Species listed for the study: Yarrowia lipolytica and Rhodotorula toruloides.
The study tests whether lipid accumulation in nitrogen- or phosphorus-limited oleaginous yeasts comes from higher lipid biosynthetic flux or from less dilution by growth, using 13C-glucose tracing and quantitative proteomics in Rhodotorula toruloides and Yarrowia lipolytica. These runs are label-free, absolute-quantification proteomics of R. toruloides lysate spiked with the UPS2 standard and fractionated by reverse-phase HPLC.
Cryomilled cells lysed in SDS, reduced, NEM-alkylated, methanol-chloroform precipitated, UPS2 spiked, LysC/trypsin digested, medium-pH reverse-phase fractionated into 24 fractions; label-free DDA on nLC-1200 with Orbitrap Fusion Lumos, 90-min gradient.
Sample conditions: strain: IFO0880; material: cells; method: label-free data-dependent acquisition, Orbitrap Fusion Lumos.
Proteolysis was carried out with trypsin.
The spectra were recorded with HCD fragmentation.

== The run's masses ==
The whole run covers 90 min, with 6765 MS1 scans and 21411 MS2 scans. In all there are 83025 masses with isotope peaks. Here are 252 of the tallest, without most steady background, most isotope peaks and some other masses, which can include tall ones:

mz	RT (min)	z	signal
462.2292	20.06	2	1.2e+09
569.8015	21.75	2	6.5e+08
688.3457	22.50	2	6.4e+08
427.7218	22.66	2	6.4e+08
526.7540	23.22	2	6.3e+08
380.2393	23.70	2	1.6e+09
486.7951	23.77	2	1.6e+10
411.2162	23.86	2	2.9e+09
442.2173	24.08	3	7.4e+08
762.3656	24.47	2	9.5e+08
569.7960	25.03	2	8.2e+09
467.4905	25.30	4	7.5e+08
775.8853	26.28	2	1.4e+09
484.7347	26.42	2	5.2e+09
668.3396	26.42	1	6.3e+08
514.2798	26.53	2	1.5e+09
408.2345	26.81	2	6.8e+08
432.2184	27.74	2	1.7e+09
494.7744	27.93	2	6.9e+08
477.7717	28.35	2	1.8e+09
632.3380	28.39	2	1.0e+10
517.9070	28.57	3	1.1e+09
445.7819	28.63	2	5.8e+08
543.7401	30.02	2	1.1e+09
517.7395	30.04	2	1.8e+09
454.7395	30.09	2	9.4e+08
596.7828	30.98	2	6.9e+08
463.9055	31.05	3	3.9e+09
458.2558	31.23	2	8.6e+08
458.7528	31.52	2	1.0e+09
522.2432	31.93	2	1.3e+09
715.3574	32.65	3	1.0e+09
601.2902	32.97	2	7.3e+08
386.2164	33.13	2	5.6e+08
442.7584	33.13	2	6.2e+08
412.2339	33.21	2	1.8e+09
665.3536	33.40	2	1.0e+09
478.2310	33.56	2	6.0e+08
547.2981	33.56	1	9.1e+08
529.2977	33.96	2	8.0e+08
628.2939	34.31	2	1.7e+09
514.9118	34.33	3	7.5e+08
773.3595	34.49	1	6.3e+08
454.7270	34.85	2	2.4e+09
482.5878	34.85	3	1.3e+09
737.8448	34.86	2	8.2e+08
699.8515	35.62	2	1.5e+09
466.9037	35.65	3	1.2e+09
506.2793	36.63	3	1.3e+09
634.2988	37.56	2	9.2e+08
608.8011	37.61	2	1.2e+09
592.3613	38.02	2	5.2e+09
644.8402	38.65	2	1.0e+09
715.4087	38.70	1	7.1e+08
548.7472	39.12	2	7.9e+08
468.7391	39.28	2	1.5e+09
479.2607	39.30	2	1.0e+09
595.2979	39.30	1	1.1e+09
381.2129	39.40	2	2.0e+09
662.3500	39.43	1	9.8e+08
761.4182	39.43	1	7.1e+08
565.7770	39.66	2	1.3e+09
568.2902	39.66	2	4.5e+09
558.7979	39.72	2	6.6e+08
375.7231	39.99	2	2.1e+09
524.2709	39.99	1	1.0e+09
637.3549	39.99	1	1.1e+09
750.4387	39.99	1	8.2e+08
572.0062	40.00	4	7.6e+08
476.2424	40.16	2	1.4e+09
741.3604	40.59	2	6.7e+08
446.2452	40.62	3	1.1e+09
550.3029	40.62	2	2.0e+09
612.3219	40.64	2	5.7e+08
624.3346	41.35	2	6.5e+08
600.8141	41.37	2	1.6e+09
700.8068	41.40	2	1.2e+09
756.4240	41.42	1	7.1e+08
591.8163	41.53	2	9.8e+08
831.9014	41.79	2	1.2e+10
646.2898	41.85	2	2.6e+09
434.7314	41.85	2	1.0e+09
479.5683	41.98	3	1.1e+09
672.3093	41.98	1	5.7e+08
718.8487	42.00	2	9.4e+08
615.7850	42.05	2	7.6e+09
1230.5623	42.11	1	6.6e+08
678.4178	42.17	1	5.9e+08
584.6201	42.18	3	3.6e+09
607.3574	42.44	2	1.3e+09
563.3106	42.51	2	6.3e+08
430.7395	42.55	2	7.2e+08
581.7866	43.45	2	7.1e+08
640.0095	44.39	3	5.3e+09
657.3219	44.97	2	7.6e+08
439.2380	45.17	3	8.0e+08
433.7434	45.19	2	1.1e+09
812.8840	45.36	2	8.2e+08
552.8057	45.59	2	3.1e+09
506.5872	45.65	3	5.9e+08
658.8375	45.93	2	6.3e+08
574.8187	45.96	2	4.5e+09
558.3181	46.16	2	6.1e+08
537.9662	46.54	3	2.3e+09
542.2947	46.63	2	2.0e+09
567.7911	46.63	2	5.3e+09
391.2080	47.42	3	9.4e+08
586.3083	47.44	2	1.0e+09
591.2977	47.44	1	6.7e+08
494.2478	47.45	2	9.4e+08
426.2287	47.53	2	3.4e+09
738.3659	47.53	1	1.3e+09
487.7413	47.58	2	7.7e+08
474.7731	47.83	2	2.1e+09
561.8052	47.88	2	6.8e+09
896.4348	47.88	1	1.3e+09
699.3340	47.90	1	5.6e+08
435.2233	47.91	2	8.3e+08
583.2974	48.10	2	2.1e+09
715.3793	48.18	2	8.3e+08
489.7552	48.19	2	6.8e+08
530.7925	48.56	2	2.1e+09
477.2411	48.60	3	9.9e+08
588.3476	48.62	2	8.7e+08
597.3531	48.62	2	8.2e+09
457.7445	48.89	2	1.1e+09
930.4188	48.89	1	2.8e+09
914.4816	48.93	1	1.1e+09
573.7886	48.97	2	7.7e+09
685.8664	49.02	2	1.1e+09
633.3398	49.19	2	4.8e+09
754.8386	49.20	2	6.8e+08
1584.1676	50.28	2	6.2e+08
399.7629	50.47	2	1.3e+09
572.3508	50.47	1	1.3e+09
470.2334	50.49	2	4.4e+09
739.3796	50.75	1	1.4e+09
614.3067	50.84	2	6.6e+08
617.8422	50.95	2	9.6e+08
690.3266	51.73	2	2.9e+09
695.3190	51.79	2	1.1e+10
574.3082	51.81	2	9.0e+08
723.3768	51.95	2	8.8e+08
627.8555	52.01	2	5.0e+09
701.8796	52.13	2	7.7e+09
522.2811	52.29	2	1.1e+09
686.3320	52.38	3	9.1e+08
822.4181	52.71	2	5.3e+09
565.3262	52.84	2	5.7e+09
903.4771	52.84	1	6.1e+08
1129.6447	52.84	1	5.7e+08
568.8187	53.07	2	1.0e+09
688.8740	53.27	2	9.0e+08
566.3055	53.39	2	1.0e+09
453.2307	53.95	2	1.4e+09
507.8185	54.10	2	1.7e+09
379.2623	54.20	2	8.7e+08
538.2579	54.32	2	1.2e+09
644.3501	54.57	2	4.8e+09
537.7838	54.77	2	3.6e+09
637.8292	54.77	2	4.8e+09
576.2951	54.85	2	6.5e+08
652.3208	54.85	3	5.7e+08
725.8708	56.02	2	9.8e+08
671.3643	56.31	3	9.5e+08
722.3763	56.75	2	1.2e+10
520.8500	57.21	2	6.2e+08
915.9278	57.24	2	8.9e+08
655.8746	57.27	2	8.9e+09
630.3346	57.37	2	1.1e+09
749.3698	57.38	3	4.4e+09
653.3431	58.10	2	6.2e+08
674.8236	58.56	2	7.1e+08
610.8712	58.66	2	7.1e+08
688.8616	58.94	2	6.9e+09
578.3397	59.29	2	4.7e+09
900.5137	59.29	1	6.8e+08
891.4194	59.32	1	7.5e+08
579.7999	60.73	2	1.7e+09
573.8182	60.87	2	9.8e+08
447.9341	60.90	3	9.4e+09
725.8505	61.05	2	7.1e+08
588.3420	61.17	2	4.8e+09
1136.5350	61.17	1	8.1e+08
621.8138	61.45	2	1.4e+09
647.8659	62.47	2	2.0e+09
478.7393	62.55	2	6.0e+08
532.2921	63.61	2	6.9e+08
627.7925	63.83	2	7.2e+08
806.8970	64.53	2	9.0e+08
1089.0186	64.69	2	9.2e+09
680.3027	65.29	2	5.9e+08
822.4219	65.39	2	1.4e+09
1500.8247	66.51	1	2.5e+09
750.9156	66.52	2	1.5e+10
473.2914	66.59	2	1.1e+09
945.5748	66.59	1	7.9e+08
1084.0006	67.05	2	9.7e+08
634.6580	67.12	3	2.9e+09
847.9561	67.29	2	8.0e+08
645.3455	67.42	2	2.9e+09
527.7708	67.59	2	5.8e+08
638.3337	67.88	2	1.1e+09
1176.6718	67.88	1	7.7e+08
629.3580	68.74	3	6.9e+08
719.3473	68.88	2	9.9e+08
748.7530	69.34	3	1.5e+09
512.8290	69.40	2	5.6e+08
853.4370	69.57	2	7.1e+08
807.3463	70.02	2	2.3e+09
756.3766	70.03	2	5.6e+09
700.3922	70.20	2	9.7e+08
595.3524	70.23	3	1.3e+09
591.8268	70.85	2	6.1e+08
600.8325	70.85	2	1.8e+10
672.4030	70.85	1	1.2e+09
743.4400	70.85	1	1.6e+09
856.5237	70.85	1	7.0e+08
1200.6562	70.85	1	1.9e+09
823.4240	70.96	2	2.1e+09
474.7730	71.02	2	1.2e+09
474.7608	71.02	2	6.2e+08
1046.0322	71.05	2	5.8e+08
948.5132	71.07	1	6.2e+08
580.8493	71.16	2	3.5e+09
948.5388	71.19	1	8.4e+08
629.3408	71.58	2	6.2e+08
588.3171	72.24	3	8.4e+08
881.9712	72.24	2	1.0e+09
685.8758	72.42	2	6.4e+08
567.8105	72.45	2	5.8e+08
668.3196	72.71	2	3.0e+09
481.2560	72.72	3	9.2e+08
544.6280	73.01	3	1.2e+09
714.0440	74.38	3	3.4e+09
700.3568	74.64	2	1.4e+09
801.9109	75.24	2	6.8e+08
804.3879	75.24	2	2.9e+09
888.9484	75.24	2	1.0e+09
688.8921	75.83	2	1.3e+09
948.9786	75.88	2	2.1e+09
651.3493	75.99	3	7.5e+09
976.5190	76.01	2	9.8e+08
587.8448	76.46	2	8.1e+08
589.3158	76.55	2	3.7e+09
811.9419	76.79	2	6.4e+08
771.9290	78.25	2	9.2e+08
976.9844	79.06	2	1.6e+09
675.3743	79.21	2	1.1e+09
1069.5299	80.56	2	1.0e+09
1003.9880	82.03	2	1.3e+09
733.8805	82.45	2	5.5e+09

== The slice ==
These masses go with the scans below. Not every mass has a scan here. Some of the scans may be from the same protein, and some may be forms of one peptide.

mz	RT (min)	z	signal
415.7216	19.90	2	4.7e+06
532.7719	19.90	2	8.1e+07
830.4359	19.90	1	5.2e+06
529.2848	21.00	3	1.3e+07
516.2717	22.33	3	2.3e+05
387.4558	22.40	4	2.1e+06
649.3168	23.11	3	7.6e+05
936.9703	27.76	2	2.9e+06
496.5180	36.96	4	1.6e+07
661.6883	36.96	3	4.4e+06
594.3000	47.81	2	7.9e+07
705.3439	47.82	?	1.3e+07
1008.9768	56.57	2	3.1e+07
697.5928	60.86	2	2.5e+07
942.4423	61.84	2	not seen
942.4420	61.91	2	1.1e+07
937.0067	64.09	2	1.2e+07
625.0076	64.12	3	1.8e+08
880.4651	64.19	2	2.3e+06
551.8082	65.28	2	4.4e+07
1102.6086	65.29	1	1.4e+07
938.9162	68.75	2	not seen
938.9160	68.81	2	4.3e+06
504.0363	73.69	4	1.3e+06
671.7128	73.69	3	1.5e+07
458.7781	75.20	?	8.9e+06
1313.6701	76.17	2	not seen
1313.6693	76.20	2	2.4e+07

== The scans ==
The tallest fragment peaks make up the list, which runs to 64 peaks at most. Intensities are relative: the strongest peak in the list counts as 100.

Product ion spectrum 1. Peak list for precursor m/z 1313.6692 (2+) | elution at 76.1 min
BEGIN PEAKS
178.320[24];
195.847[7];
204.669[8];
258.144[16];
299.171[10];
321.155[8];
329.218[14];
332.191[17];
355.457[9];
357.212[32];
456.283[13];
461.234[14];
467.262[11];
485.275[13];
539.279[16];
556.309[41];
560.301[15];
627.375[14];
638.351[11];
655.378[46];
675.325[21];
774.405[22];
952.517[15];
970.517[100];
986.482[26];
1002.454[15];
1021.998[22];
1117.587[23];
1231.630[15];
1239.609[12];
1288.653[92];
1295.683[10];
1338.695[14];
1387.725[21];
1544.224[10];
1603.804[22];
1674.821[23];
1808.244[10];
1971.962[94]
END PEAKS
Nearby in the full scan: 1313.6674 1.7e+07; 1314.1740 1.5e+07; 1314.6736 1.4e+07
What it could be:
1) VSGLVQAPAEASEVGNFPVVDVEGQK	99%
Fragment annotation: 258.144 is y2-NH3 | 299.171 is int VQA | 329.218 is a4 | 332.191 is y3 | 357.212 is b4 | 456.283 is b5 | 461.234 is y4 | 560.301 is y5 | 638.351 is b7-NH3 | 655.378 is b7 | 675.325 is y6 | 774.405 is y7 | 952.517 is b10 | 970.517 is y9 | 986.482 is y19 2+ | 1021.998 is y20 2+ | 1117.587 is y10 | 1231.630 is y11 | 1239.609 is b13 | 1288.653 is y12 | 1338.695 is b14 | 1387.725 is y13 | 1603.804 is y15 | 1674.821 is y16 | 1971.962 is y19

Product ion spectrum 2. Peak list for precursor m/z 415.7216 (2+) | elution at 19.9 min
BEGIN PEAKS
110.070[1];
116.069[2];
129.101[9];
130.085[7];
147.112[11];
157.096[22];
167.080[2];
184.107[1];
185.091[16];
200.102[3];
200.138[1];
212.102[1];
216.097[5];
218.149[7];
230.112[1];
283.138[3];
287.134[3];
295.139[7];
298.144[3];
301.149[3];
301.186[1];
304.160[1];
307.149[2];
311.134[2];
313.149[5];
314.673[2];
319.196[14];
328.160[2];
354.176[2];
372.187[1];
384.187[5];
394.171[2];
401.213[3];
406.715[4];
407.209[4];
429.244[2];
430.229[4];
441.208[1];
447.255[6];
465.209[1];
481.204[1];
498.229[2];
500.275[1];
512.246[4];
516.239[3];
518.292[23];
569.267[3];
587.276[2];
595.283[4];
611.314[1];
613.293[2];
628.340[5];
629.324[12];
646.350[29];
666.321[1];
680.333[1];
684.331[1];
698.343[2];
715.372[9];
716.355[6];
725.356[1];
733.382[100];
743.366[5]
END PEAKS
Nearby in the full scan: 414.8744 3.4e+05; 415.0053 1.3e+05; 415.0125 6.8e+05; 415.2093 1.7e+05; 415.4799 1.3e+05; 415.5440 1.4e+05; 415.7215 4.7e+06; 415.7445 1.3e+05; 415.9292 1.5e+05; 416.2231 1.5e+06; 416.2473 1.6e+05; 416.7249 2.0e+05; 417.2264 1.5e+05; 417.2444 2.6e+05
What it could be:
1) PSQAQTAK	99%
Fragment annotation: 129.101 is y1-H2O | 130.085 is y1-NH3 | 147.112 is y1 | 157.096 is a2 | 167.080 is b2-H2O | 185.091 is b2 | 200.102 is int QA | 200.138 is y2-H2O | 212.102 is int QT-H2O | 216.097 is int SQ | 218.149 is y2 | 230.112 is int QT | 283.138 is int AQT-H2O | 287.134 is int SQA | 295.139 is b3-H2O | 301.149 is int AQT | 301.186 is y3-H2O | 313.149 is b3 | 314.673 is y6-H2O 2+ | 319.196 is y3 | 328.160 is int QAQ | 372.187 is int AQTA | 384.187 is b4 | 406.715 is parent-H2O 2+ | 407.209 is parent-NH3 2+ | 429.244 is y4-H2O | 430.229 is y4-NH3 | 447.255 is y4 | 500.275 is y5-H2O | 512.246 is b5 | 518.292 is y5 | 595.283 is b6-H2O | 613.293 is b6 | 628.340 is y6-H2O | 629.324 is y6-NH3 | 646.350 is y6 | 666.321 is b7-H2O | 684.331 is b7 | 715.372 is y7-H2O | 716.355 is y7-NH3 | 733.382 is y7

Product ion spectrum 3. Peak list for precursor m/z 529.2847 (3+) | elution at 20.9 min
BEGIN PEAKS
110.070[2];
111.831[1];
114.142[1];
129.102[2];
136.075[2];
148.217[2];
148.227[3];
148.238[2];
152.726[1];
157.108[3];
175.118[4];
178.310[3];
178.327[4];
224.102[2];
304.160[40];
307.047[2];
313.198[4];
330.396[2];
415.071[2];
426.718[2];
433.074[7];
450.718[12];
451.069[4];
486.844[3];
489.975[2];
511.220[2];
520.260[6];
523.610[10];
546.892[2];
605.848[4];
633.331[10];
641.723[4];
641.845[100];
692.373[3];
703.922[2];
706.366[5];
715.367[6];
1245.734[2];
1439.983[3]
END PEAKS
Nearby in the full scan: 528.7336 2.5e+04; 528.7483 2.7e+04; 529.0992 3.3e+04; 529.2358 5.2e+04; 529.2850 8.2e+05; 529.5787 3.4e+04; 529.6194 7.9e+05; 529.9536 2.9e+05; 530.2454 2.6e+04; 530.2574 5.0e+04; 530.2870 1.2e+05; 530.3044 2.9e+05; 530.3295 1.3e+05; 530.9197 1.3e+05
What it could be:
1) RQLARPGSSTLDER	85%
Fragment annotation: 157.108 is y1-H2O | 175.118 is y1 | 304.160 is y2 | 313.198 is b5 2+ | 523.610 is parent-NH3 3+ | 641.845 is b12 2+ | 706.366 is b13 2+ | 715.367 is y13 2+

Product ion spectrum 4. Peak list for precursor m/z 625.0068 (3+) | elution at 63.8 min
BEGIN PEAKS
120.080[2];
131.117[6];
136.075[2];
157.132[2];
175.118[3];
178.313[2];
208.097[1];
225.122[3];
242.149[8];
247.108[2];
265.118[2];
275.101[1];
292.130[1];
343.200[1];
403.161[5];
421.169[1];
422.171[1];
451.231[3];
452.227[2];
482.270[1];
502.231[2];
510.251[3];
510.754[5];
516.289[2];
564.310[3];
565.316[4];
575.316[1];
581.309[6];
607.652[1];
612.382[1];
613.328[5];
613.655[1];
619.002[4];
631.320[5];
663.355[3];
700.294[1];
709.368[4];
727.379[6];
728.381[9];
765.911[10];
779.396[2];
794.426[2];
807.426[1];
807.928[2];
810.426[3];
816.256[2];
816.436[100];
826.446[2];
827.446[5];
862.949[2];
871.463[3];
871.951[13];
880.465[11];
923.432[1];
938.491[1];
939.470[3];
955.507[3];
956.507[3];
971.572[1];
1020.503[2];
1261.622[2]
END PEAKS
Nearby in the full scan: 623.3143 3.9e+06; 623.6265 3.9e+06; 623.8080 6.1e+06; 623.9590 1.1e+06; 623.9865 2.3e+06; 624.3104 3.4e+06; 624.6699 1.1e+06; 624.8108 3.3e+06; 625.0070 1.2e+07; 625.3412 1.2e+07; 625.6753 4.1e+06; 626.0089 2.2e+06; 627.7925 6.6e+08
What it could be:
1) LQTLRPPQEFFNVQR	99%
Fragment annotation: 120.080 is imm(F) | 175.118 is y1 | 225.122 is b2-NH3 | 242.149 is b2 | 343.200 is b3 | 502.231 is int PQEF | 516.289 is y4 | 612.382 is b5 | 619.002 is parent-H2O 3+ | 631.320 is y10 2+ | 663.355 is y5 | 709.368 is y11 2+ | 727.379 is b12-H2O 2+ | 765.911 is y12 2+ | 807.426 is y13-H2O 2+ | 807.928 is y13-NH3 2+ | 810.426 is y6 | 816.436 is y13 2+ | 871.463 is y14-H2O 2+ | 871.951 is y14-NH3 2+ | 880.465 is y14 2+ | 939.470 is y7 | 1261.622 is y10
Likely also present: EYQVYLFER (2+, m/z 623.81): 421.169 is b3 | 451.231 is y3 | 564.310 is y4 | 826.446 is y6

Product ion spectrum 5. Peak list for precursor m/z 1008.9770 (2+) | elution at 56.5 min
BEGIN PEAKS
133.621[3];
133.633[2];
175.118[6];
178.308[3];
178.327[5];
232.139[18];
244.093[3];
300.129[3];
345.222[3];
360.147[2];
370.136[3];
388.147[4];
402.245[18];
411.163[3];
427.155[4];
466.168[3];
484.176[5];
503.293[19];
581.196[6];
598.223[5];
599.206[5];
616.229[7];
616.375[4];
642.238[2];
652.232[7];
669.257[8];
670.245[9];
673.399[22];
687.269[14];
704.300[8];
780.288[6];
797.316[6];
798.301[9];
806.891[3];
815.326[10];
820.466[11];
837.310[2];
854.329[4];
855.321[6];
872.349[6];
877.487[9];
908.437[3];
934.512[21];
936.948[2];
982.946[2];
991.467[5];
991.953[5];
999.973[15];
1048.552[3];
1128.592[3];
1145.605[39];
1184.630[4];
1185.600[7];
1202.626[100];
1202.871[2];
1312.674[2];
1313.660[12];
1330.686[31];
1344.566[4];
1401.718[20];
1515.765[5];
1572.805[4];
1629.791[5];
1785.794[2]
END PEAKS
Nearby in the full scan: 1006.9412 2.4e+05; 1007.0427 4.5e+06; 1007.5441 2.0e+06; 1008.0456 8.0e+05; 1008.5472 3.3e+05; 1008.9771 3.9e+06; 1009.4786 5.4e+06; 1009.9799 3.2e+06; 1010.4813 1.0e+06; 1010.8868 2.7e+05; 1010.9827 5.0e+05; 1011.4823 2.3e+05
What it could be:
1) SGGGEGGNAQGPNGGFGLTGLGR	99%
Fragment annotation: 175.118 is y1 | 232.139 is y2 | 244.093 is int GGE | 300.129 is int GGNA | 345.222 is y3 | 370.136 is b5-H2O | 388.147 is b5 | 402.245 is y4 | 427.155 is b6-H2O | 484.176 is b7-H2O | 503.293 is y5 | 598.223 is b8-H2O | 599.206 is b8-NH3 | 616.229 is b8 | 616.375 is y6 | 669.257 is b9-H2O | 670.245 is b9-NH3 | 673.399 is y7 | 687.269 is b9 | 797.316 is b10-H2O | 798.301 is b10-NH3 | 806.891 is y18-NH3 2+ | 815.326 is b10 | 820.466 is y8 | 854.329 is b11-H2O | 855.321 is b11-NH3 | 872.349 is b11 | 877.487 is y9 | 908.437 is y20 2+ | 934.512 is y10 | 936.948 is y21 2+ | 999.973 is parent-H2O 2+ | 1048.552 is y11 | 1145.605 is y12 | 1185.600 is y13-NH3 | 1202.626 is y13 | 1312.674 is y14-H2O | 1313.660 is y14-NH3 | 1330.686 is y14 | 1344.566 is b16 | 1401.718 is y15 | 1515.765 is y16 | 1629.791 is y18 | 1785.794 is b21

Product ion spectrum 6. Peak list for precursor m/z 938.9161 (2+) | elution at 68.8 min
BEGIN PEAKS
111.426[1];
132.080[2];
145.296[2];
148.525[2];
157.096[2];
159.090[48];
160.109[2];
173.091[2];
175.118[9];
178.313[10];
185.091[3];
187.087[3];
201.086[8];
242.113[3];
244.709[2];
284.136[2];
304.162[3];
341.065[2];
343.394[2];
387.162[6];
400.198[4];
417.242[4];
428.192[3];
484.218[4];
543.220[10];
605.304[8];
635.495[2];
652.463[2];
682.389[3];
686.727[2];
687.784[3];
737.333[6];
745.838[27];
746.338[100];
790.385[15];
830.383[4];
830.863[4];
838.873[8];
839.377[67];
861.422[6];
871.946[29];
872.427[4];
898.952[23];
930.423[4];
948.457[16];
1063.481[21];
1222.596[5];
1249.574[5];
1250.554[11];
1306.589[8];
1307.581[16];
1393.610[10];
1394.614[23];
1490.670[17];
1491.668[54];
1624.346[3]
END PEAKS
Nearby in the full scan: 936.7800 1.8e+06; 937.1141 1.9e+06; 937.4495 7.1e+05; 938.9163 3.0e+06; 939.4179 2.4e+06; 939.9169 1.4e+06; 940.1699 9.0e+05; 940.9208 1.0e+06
What it could be:
1) AEWPSGWDSAGQGMLER	99%
Fragment annotation: 159.090 is imm(W) | 173.091 is a2 | 175.118 is y1 | 201.086 is b2 | 242.113 is int PSG | 304.162 is y2 | 387.162 is b3 | 417.242 is y3 | 428.192 is int WPSG | 484.218 is b4 | 543.220 is int PSGWD | 605.304 is y5 | 737.333 is y14-NH3 2+ | 745.838 is y14 2+ | 790.385 is y7 | 838.873 is y15 2+ | 861.422 is y8 | 948.457 is y9 | 1063.481 is y10 | 1249.574 is y11 | 1306.589 is y12 | 1393.610 is y13 | 1490.670 is y14

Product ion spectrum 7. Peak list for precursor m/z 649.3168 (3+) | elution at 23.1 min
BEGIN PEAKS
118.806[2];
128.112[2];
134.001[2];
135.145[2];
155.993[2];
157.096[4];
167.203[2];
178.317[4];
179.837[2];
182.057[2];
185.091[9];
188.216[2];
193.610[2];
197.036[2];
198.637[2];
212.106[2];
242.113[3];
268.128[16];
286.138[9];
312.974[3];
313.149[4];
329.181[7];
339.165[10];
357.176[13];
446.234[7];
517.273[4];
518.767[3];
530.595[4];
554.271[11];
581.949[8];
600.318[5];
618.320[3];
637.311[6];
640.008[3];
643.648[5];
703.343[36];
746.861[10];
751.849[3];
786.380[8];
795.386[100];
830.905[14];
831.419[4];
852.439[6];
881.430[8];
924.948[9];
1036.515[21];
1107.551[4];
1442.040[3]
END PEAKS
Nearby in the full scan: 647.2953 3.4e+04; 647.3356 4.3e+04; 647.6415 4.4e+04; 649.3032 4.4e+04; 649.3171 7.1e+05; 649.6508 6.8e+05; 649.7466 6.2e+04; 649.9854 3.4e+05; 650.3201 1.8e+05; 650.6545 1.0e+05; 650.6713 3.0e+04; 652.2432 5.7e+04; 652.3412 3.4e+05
What it could be:
1) PSTAPSPSNAPSPHTAPSSR	99%
Fragment annotation: 157.096 is a2 | 185.091 is b2 | 268.128 is b3-H2O | 286.138 is b3 | 329.181 is a4 | 339.165 is b4-H2O | 357.176 is b4 | 446.234 is y4 | 517.273 is y5 | 518.767 is y10 2+ | 554.271 is y11 2+ | 600.318 is y6-H2O | 618.320 is y6 | 643.648 is parent-NH3 3+ | 703.343 is y14 2+ | 746.861 is y15 2+ | 786.380 is y16-H2O 2+ | 795.386 is y16 2+ | 830.905 is y17 2+ | 852.439 is y8 | 881.430 is y18 2+ | 924.948 is y19 2+ | 1036.515 is y10 | 1107.551 is y11

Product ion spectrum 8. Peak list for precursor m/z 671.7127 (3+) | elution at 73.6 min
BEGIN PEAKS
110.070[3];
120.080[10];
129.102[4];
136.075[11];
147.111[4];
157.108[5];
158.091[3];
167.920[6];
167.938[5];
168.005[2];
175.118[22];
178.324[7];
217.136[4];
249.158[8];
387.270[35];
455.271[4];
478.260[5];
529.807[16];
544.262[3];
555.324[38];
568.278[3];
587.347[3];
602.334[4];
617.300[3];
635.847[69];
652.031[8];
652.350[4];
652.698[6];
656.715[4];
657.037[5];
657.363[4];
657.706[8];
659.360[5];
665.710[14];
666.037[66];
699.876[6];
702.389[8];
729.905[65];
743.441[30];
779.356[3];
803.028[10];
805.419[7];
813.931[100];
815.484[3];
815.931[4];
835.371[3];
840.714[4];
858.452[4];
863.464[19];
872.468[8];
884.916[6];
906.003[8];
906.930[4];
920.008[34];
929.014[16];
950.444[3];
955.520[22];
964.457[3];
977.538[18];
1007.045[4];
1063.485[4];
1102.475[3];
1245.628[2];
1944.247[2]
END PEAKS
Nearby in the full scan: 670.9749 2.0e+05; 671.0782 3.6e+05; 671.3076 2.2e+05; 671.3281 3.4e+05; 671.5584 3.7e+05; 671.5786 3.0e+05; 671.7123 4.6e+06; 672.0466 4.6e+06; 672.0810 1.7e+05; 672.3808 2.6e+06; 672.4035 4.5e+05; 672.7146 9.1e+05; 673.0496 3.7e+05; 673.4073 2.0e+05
What it could be:
1) RLLGDFISRPDQLDVLR	99%
Fragment annotation: 120.080 is imm(F) | 157.108 is y1-H2O | 158.091 is y1-NH3 | 175.118 is y1 | 387.270 is y3 | 478.260 is y8 2+ | 529.807 is b9 2+ | 555.324 is b5 | 635.847 is b11 2+ | 665.710 is parent-H2O 3+ | 666.037 is parent-NH3 3+ | 699.876 is b12 2+ | 702.389 is b6 | 729.905 is y12 2+ | 743.441 is y6 | 805.419 is b14-NH3 2+ | 813.931 is b14 2+ | 815.484 is b7 | 815.931 is y14 2+ | 863.464 is b15 2+ | 872.468 is y15 2+ | 920.008 is b16 2+ | 929.014 is y16 2+ | 955.520 is y8

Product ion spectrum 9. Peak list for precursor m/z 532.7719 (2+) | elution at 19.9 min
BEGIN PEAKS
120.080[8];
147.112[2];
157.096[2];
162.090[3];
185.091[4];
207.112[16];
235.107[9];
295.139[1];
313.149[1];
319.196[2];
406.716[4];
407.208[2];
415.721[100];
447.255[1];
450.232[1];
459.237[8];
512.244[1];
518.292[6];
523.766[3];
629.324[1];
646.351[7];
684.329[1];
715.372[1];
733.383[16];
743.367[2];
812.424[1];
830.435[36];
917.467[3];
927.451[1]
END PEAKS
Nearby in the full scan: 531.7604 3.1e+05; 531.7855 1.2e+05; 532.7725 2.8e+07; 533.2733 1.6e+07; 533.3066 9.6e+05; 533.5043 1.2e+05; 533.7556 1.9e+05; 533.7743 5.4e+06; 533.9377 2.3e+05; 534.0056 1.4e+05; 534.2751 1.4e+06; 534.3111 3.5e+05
Against scan 2, the neutral mass is about 234.10 Da heavier. The two peak together, so the shorter may have broken off the longer in the ion source. The peaks in common include that scan's y1, y3, y4, y5, y6 and y7.
What it could be:
1) FSPSQAQTAK	99%
Fragment annotation: 120.080 is imm(F) | 147.112 is y1 | 157.096 is int SP-CO | 185.091 is int SP | 207.112 is a2 | 235.107 is b2 | 295.139 is int PSQ-H2O | 313.149 is int PSQ | 319.196 is y3 | 406.716 is y8-H2O 2+ | 407.208 is y8-NH3 2+ | 415.721 is y8 2+ | 447.255 is y4 | 450.232 is y9-H2O 2+ | 459.237 is y9 2+ | 512.244 is int PSQAQ | 518.292 is y5 | 523.766 is parent-H2O 2+ | 629.324 is y6-NH3 | 646.351 is y6 | 715.372 is y7-H2O | 733.383 is y7 | 812.424 is y8-H2O | 830.435 is y8 | 917.467 is y9

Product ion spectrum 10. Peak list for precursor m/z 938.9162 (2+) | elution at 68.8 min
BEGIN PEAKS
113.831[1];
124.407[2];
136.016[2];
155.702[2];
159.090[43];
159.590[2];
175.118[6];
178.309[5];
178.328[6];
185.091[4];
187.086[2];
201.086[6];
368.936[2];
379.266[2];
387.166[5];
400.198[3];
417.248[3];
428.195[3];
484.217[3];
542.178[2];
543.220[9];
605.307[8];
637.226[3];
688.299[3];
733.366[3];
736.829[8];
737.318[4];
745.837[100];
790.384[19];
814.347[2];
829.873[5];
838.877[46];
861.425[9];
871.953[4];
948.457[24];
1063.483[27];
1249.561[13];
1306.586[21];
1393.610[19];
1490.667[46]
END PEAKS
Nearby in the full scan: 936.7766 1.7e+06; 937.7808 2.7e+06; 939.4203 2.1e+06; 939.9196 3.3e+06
Same precursor as scan 6 and at about the same time. The peaks in common include that scan's y9, y10, y11, y12, y13, y14, y14 2+ and y15 2+.
What it could be:
1) AEWPSGWDSAGQGMLER	99%
Fragment annotation: 159.090 is imm(W) | 175.118 is y1 | 185.091 is int PS | 201.086 is b2 | 387.166 is b3 | 417.248 is y3 | 428.195 is int WPSG | 484.217 is b4 | 543.220 is int PSGWD | 605.307 is y5 | 688.299 is y13-H2O 2+ | 733.366 is y6 | 736.829 is y14-H2O 2+ | 737.318 is y14-NH3 2+ | 745.837 is y14 2+ | 790.384 is y7 | 814.347 is b7 | 829.873 is y15-H2O 2+ | 838.877 is y15 2+ | 861.425 is y8 | 948.457 is y9 | 1063.483 is y10 | 1249.561 is y11 | 1306.586 is y12 | 1393.610 is y13 | 1490.667 is y14

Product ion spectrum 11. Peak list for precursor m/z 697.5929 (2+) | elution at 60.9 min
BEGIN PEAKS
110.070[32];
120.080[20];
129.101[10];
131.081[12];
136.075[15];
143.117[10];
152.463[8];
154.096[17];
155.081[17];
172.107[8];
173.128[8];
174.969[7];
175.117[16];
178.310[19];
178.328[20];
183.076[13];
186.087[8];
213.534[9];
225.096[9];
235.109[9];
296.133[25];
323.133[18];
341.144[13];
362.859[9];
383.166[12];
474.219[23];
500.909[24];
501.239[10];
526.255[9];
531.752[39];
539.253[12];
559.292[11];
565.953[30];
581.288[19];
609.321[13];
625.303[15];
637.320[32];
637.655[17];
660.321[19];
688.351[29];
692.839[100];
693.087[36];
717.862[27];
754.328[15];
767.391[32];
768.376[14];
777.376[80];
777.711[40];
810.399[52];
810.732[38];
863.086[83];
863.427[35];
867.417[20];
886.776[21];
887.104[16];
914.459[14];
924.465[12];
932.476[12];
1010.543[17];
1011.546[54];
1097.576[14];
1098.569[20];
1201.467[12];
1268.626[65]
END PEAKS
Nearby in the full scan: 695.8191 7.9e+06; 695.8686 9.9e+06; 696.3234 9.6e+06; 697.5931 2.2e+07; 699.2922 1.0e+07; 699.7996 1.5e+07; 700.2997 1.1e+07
What it could be: no confident match

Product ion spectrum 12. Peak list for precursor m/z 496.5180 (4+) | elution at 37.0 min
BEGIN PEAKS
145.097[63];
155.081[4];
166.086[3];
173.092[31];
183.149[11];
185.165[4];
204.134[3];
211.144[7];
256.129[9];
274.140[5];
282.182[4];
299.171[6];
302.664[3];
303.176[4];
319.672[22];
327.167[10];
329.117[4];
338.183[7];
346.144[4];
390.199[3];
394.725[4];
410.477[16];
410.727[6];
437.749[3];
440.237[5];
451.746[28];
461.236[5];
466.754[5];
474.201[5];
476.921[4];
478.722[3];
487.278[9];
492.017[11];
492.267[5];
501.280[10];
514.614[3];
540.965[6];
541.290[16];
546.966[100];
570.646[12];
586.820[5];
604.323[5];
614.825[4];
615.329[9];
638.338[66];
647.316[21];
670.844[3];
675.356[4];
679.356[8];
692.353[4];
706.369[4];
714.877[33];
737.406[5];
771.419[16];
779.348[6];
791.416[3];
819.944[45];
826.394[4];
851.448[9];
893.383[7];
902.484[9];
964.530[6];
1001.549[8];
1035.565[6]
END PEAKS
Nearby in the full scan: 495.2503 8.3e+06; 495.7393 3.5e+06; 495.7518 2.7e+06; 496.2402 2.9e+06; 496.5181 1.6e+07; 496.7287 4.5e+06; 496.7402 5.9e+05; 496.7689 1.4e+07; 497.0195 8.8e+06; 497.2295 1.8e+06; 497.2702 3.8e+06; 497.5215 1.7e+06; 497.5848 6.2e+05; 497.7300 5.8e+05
What it could be:
1) TATAPLAQGHALNVPTHQR	99%
Fragment annotation: 145.097 is a2 | 155.081 is b2-H2O | 173.092 is b2 | 183.149 is int PL-CO | 211.144 is int PL | 256.129 is b3-H2O | 274.140 is b3 | 282.182 is int APL | 299.171 is int ALN | 303.176 is y2 | 319.672 is y5 2+ | 327.167 is b4-H2O | 440.237 is y3 | 476.921 is y13 3+ | 492.017 is parent-H2O 4+ | 492.267 is parent-NH3 4+ | 514.614 is y14 3+ | 541.290 is y4 | 546.966 is y15 3+ | 570.646 is y16 3+ | 586.820 is y10 2+ | 604.323 is y17 3+ | 614.825 is b13-H2O 2+ | 615.329 is y11 2+ | 638.338 is y5 | 670.844 is y12-NH3 2+ | 679.356 is y12 2+ | 706.369 is y13-NH3 2+ | 714.877 is y13 2+ | 737.406 is y6 | 771.419 is y14 2+ | 819.944 is y15 2+ | 851.448 is y7 | 964.530 is y8 | 1035.565 is y9

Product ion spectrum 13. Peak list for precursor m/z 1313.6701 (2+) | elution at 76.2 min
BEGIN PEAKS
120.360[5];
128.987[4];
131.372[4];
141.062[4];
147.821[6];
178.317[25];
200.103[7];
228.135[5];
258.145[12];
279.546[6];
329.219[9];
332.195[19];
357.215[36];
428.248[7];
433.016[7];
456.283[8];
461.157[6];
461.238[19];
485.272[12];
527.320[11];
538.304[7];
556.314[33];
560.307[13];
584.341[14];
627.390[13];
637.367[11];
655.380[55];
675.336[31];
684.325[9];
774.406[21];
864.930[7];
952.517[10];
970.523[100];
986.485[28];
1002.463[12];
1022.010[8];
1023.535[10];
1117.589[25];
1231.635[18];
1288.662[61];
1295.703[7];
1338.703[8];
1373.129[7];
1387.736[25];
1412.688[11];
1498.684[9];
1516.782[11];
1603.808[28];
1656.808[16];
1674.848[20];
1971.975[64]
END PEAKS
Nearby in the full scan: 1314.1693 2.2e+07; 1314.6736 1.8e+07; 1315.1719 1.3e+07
Same precursor as scan 1 and at about the same time. Shared peaks include that scan's y11, y12, y13, y15, y16, y19, y19 2+ and y20 2+.
What it could be:
1) VSGLVQAPAEASEVGNFPVVDVEGQK	99%
Fragment annotation: 200.103 is int QA | 228.135 is int VQ | 258.145 is y2-NH3 | 329.219 is a4 | 332.195 is y3 | 357.215 is b4 | 456.283 is b5 | 461.238 is y4 | 560.307 is y5 | 584.341 is b6 | 627.390 is a7 | 637.367 is b7-H2O | 655.380 is b7 | 675.336 is y6 | 774.406 is y7 | 952.517 is b10 | 970.523 is y9 | 986.485 is y19 2+ | 1022.010 is y20 2+ | 1117.589 is y10 | 1231.635 is y11 | 1288.662 is y12 | 1338.703 is b14 | 1387.736 is y13 | 1516.782 is y14 | 1603.808 is y15 | 1656.808 is b17 | 1674.848 is y16 | 1971.975 is y19

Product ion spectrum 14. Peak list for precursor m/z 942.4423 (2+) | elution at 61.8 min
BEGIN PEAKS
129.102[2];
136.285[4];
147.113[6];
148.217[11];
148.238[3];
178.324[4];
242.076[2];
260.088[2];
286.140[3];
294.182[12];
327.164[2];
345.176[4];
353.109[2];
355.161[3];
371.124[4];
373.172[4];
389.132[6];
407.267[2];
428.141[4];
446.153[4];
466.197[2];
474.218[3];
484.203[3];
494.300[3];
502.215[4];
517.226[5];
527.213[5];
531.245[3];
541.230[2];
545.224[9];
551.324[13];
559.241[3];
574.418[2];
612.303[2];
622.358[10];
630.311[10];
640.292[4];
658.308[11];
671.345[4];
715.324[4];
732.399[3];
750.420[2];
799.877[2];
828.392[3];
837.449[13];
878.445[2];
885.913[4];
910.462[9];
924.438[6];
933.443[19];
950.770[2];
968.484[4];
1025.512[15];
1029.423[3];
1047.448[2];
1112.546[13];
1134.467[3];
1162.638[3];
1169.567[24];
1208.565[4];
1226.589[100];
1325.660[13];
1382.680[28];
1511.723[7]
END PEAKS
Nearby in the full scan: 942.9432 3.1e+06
What it could be:
1) LN[Deamidated]GSEGVGGSGMSQAGSLFK	98%
Fragment annotation: 129.102 is y1-H2O | 147.113 is y1 | 242.076 is int N[Deamidated]GS-H2O | 260.088 is int N[Deamidated]GS | 286.140 is b3 | 294.182 is y2 | 345.176 is a4 | 355.161 is b4-H2O | 373.172 is b4 | 389.132 is int N[Deamidated]GSE | 407.267 is y3 | 474.218 is a5 | 484.203 is b5-H2O | 494.300 is y4 | 502.215 is b5 | 531.245 is a6 | 541.230 is b6-H2O | 551.324 is y5 | 559.241 is b6 | 622.358 is y6 | 630.311 is a7 | 640.292 is b7-H2O | 658.308 is b7 | 715.324 is b8 | 732.399 is y7-H2O | 750.420 is y7 | 799.877 is y17 2+ | 828.392 is y18 2+ | 837.449 is y8 | 885.913 is y19 2+ | 933.443 is parent-H2O 2+ | 968.484 is y9 | 1025.512 is y10 | 1029.423 is b12-H2O | 1047.448 is b12 | 1112.546 is y11 | 1134.467 is b13 | 1169.567 is y12 | 1208.565 is y13-H2O | 1226.589 is y13 | 1325.660 is y14 | 1382.680 is y15 | 1511.723 is y16

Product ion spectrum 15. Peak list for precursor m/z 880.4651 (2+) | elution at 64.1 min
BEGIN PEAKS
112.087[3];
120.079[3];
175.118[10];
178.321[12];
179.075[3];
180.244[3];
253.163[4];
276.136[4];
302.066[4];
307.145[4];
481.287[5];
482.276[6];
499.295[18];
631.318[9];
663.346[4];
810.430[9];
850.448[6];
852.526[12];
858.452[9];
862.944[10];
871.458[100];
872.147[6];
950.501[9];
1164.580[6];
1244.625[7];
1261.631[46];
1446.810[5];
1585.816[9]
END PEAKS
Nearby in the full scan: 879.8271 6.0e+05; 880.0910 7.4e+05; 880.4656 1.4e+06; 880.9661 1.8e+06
Compared with scan 4, the neutral mass is about 113.08 Da lighter. The peaks in common include scan 4's y1, y5, y6, y10 and y10 2+. Moved by the same mass: scan 4's b5 to 499.295 (b4 here).
What it could be:
1) QTLRPPQEFFNVQR	90%
Fragment annotation: 112.087 is imm(R-NH3) | 120.079 is imm(F) | 175.118 is y1 | 481.287 is b4-H2O | 482.276 is b4-NH3 | 499.295 is b4 | 631.318 is y10 2+ | 663.346 is y5 | 810.430 is y6 | 871.458 is parent-H2O 2+ | 950.501 is b8 | 1164.580 is y9 | 1244.625 is b10 | 1261.631 is y10 | 1585.816 is b13

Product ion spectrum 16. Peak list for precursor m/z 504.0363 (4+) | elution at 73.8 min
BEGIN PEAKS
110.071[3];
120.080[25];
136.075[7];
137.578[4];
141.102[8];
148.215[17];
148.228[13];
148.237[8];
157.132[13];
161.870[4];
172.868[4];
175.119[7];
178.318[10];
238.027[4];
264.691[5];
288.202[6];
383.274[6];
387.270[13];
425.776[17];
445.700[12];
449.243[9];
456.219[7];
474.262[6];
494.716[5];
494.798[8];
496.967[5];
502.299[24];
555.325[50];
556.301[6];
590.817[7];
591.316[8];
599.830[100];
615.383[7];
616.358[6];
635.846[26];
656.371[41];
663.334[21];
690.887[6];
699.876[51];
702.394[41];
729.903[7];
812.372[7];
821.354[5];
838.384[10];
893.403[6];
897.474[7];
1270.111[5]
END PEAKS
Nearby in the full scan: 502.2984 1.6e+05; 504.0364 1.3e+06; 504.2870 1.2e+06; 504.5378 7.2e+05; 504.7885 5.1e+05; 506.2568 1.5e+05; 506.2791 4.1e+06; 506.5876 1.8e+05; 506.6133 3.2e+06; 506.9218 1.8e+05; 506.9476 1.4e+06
Same neutral mass as scan 8, at another charge and at about the same time. Recurring here: that scan's b5, b6, b11 2+, b12 2+, y1, y3 and y12 2+.
What it could be:
1) RLLGDFISRPDQLDVLR	99%
Fragment annotation: 120.080 is imm(F) | 175.119 is y1 | 288.202 is y2 | 383.274 is b3 | 387.270 is y3 | 456.219 is int SRPD | 502.299 is y4 | 555.325 is b5 | 591.316 is y10-NH3 2+ | 599.830 is y10 2+ | 615.383 is y5 | 635.846 is b11 2+ | 656.371 is y11 2+ | 699.876 is b12 2+ | 702.394 is b6 | 729.903 is y12 2+

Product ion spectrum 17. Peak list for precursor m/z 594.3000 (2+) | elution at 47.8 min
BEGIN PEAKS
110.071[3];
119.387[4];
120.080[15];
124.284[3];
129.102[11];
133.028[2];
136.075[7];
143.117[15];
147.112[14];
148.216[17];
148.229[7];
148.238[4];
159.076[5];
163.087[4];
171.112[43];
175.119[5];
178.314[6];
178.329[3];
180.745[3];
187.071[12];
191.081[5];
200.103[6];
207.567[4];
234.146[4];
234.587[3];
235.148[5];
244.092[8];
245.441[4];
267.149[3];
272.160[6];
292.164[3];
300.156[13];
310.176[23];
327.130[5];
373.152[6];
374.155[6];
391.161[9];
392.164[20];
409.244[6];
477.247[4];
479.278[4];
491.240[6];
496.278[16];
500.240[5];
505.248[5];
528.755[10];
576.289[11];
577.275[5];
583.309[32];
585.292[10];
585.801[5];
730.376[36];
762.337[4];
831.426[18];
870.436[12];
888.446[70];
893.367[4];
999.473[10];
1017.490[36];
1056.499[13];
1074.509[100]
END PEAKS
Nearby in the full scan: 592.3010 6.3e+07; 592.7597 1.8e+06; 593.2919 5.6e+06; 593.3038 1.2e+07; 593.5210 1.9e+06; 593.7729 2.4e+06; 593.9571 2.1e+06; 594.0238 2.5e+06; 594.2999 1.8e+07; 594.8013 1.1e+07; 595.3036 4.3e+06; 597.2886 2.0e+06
What it could be:
1) LGEGTFSSVYK	99%
Fragment annotation: 120.080 is imm(F) | 129.102 is y1-H2O | 136.075 is imm(Y) | 143.117 is a2 | 147.112 is y1 | 159.076 is int GT | 171.112 is b2 | 187.071 is int GE | 244.092 is int GEG | 272.160 is a3 | 292.164 is y2-H2O | 300.156 is b3 | 310.176 is y2 | 409.244 is y3 | 496.278 is y4 | 500.240 is y9-H2O 2+ | 528.755 is y10-H2O 2+ | 583.309 is y5 | 585.292 is parent-H2O 2+ | 730.376 is y6 | 831.426 is y7 | 870.436 is y8-H2O | 888.446 is y8 | 999.473 is y9-H2O | 1017.490 is y9 | 1056.499 is y10-H2O | 1074.509 is y10

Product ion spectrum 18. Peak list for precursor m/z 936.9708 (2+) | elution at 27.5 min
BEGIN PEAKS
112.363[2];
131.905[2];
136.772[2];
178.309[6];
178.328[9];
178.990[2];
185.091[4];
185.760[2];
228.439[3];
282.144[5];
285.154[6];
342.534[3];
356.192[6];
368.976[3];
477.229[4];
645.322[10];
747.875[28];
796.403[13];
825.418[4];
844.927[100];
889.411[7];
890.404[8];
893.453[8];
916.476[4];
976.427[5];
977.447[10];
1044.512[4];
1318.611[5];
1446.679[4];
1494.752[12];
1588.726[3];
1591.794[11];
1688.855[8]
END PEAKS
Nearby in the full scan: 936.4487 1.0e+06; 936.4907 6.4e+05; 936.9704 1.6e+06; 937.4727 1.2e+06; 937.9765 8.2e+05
What it could be:
1) SPPPPPQQQPYQPQQR	90%
Fragment annotation: 185.091 is b2 | 282.144 is b3 | 747.875 is y12 2+ | 796.403 is y13 2+ | 844.927 is y14 2+ | 893.453 is y15 2+ | 916.476 is y7 | 1044.512 is y8 | 1494.752 is y12 | 1591.794 is y13 | 1688.855 is y14

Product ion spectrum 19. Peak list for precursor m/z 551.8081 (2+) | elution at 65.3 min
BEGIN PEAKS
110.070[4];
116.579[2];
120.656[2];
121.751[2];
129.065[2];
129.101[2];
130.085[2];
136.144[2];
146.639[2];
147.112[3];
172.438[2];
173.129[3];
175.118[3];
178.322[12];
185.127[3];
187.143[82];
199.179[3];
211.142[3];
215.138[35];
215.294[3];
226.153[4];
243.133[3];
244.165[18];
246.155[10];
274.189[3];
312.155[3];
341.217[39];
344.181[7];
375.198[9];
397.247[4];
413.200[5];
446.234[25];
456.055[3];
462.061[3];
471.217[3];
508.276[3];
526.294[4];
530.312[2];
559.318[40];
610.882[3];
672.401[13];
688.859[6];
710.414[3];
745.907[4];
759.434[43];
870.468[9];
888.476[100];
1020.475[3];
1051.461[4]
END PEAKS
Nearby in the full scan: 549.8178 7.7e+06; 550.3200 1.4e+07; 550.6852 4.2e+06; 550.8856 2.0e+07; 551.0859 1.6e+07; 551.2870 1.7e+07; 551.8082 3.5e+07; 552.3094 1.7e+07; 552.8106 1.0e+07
What it could be:
1) TLESLLAEAR	99%
Fragment annotation: 175.118 is y1 | 185.127 is int LA | 187.143 is a2 | 215.138 is b2 | 243.133 is int LE | 246.155 is y2 | 344.181 is b3 | 375.198 is y3 | 413.200 is b4-H2O | 446.234 is y4 | 559.318 is y5 | 672.401 is y6 | 759.434 is y7 | 870.468 is y8-H2O | 888.476 is y8

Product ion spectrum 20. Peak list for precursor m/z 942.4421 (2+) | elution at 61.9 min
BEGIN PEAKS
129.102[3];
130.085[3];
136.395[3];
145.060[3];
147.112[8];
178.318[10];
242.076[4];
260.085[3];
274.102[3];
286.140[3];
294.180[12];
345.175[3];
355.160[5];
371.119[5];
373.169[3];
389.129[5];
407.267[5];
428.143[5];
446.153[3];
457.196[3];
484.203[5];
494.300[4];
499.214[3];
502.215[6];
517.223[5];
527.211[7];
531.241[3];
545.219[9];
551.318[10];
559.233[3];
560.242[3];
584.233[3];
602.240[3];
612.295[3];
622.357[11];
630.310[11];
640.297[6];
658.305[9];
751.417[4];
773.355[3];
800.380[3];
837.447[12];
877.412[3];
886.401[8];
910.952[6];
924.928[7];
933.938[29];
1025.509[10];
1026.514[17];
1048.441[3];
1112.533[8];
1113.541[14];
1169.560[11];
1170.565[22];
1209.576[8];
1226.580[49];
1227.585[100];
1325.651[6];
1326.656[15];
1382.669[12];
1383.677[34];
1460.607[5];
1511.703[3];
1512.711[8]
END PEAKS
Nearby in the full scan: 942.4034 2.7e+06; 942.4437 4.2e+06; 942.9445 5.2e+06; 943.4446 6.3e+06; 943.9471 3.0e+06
Same precursor as scan 14 and at about the same time. The peaks in common include that scan's y8, y10, y11, y12, y13, y14, y15 and y16.
What it could be:
1) LN[Deamidated]GSEGVGGSGMSQAGSLFK	98%
Fragment annotation: 129.102 is y1-H2O | 130.085 is y1-NH3 | 145.060 is int GS | 147.112 is y1 | 274.102 is int GSE | 286.140 is b3 | 294.180 is y2 | 345.175 is a4 | 355.160 is b4-H2O | 373.169 is b4 | 389.129 is int N[Deamidated]GSE | 407.267 is y3 | 484.203 is b5-H2O | 494.300 is y4 | 502.215 is b5 | 531.241 is a6 | 551.318 is y5 | 559.233 is b6 | 622.357 is y6 | 630.310 is a7 | 640.297 is b7-H2O | 658.305 is b7 | 837.447 is y8 | 933.938 is parent-NH3 2+ | 1025.509 is y10 | 1112.533 is y11 | 1169.560 is y12 | 1226.580 is y13 | 1325.651 is y14 | 1382.669 is y15 | 1460.607 is b17-NH3 | 1511.703 is y16

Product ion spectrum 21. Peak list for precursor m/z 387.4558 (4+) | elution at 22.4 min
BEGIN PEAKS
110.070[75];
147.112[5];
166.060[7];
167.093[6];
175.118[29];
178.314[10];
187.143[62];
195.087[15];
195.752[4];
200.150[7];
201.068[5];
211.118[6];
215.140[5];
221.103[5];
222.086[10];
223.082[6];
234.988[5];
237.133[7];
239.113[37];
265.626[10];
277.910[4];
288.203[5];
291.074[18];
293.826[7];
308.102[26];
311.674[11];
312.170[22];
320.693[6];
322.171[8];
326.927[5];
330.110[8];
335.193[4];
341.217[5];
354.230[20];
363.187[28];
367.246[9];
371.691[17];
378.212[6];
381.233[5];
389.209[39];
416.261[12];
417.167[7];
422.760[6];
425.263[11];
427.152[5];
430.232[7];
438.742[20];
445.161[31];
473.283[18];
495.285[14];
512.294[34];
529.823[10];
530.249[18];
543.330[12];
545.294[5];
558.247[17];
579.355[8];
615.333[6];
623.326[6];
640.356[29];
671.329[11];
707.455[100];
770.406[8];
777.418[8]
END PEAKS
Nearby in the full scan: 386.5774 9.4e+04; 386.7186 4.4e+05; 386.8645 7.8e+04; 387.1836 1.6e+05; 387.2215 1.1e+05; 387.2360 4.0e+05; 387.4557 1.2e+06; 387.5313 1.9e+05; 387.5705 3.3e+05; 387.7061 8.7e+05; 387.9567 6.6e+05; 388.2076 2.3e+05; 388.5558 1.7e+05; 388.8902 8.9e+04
What it could be:
1) RC[Trioxidation]HLLVHQSLHR	85%
Fragment annotation: 110.070 is imm(H) | 175.118 is y1 | 223.082 is b3 2+ | 237.133 is int VH | 291.074 is b2-NH3 | 308.102 is b2 | 311.674 is y5-H2O 2+ | 312.170 is y5-NH3 2+ | 389.209 is y6 2+ | 417.167 is a3 | 425.263 is y3 | 427.152 is b3-H2O | 430.232 is y7-NH3 2+ | 438.742 is y7 2+ | 445.161 is b3 | 495.285 is y8 2+ | 512.294 is y4 | 530.249 is a4 | 558.247 is b4 | 623.326 is y5-NH3 | 640.356 is y5 | 671.329 is b5 | 770.406 is b6 | 777.418 is y6

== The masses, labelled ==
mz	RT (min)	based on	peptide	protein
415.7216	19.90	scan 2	PSQAQTAK	Uncharacterized protein (A0A0K3C5S7)
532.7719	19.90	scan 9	FSPSQAQTAK	Uncharacterized protein (A0A0K3C5S7)
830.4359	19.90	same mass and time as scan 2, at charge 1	PSQAQTAK	Uncharacterized protein (A0A0K3C5S7)
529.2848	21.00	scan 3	RQLARPGSSTLDER	non-specific serine/threonine protein kinase (A0A061APK5)
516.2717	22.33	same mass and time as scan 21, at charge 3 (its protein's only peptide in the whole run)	RC[Trioxidation]HLLVHQSLHR	BY PROTMAP: gi|647394435|emb|CDR35664.1| RHTO0S01e04368g1_1 [Rhodosporidium toruloides] (A0A0K3CQJ6) (rests on one peptide)
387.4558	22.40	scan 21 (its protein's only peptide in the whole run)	RC[Trioxidation]HLLVHQSLHR	BY PROTMAP: gi|647394435|emb|CDR35664.1| RHTO0S01e04368g1_1 [Rhodosporidium toruloides] (A0A0K3CQJ6) (rests on one peptide)
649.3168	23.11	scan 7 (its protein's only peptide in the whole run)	PSTAPSPSNAPSPHTAPSSR	Subtelomeric hrmA-associated cluster protein AFUB-079030/YDR124W-like helical bundle domain-containing protein (A0A0K3CI95) (rests on one peptide)
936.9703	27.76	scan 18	SPPPPPQQQPYQPQQR	Myosin-binding domain-containing protein (A0A0K3CDJ2)
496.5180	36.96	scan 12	TATAPLAQGHALNVPTHQR	non-specific serine/threonine protein kinase (A0A061APK5)
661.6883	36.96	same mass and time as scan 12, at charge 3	TATAPLAQGHALNVPTHQR	non-specific serine/threonine protein kinase (A0A061APK5)
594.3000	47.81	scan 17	LGEGTFSSVYK	non-specific serine/threonine protein kinase (A0A061APK5)
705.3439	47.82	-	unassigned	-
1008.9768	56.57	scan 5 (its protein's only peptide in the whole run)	SGGGEGGNAQGPNGGFGLTGLGR	ATP synthase subunit D-domain containing protein (A0A0K3CK91) (rests on one peptide)
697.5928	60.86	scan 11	unassigned	-
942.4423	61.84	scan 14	LN[Deamidated]GSEGVGGSGMSQAGSLFK	Sec7 domain-containing protein (A0A2T0ACF8)
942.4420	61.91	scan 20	LN[Deamidated]GSEGVGGSGMSQAGSLFK	Sec7 domain-containing protein (A0A2T0ACF8)
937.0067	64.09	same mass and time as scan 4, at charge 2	LQTLRPPQEFFNVQR	PRA1 family protein (A0A2T0AES1)
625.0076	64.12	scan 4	LQTLRPPQEFFNVQR	PRA1 family protein (A0A2T0AES1)
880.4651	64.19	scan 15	QTLRPPQEFFNVQR	PRA1 family protein (A0A2T0AES1)
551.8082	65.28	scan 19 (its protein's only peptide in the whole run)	TLESLLAEAR	Uncharacterized protein (A0A2T0AH48) (rests on one peptide)
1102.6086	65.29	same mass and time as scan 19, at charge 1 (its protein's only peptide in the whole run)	TLESLLAEAR	Uncharacterized protein (A0A2T0AH48) (rests on one peptide)
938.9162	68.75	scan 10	AEWPSGWDSAGQGMLER	Myosin-binding domain-containing protein (A0A0K3CDJ2)
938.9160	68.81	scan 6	AEWPSGWDSAGQGMLER	Myosin-binding domain-containing protein (A0A0K3CDJ2)
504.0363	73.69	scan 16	RLLGDFISRPDQLDVLR	Sec7 domain-containing protein (A0A2T0ACF8)
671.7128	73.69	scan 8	RLLGDFISRPDQLDVLR	Sec7 domain-containing protein (A0A2T0ACF8)
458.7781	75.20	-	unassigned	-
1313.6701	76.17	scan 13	VSGLVQAPAEASEVGNFPVVDVEGQK	Sec7 domain-containing protein (A0A2T0ACF8)
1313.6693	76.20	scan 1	VSGLVQAPAEASEVGNFPVVDVEGQK	Sec7 domain-containing protein (A0A2T0ACF8)

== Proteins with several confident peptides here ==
- Scans 1, 8, 13, 14, 16 and 20: 3 peptides of Sec7 domain-containing protein (AAT19DRAFT_13738, A0A2T0ACF8). These scans cover residues 67-86, 671-687 and 902-927 of its 1599 residues.
- Scans 2 and 9: 2 peptides of Uncharacterized protein (FGENESH: predicted gene_2.99, A0A0K3C5S7). These scans cover residues 209-218 of its 744 residues.
- Scans 3, 12 and 17: 3 peptides of non-specific serine/threonine protein kinase (RHTO0S_02e05160g, A0A061APK5). These scans cover residues 2-20, 69-82 and 180-190 of its 671 residues.
- Scans 4 and 15: 2 peptides of PRA1 family protein (AAT19DRAFT_13506, A0A2T0AES1). These scans cover residues 22-36 of its 166 residues.
- Scans 6, 10 and 18: 2 peptides of Myosin-binding domain-containing protein (FGENESH: predicted gene_2.281, A0A0K3CDJ2). These scans cover residues 127-143 and 999-1014 of its 1024 residues.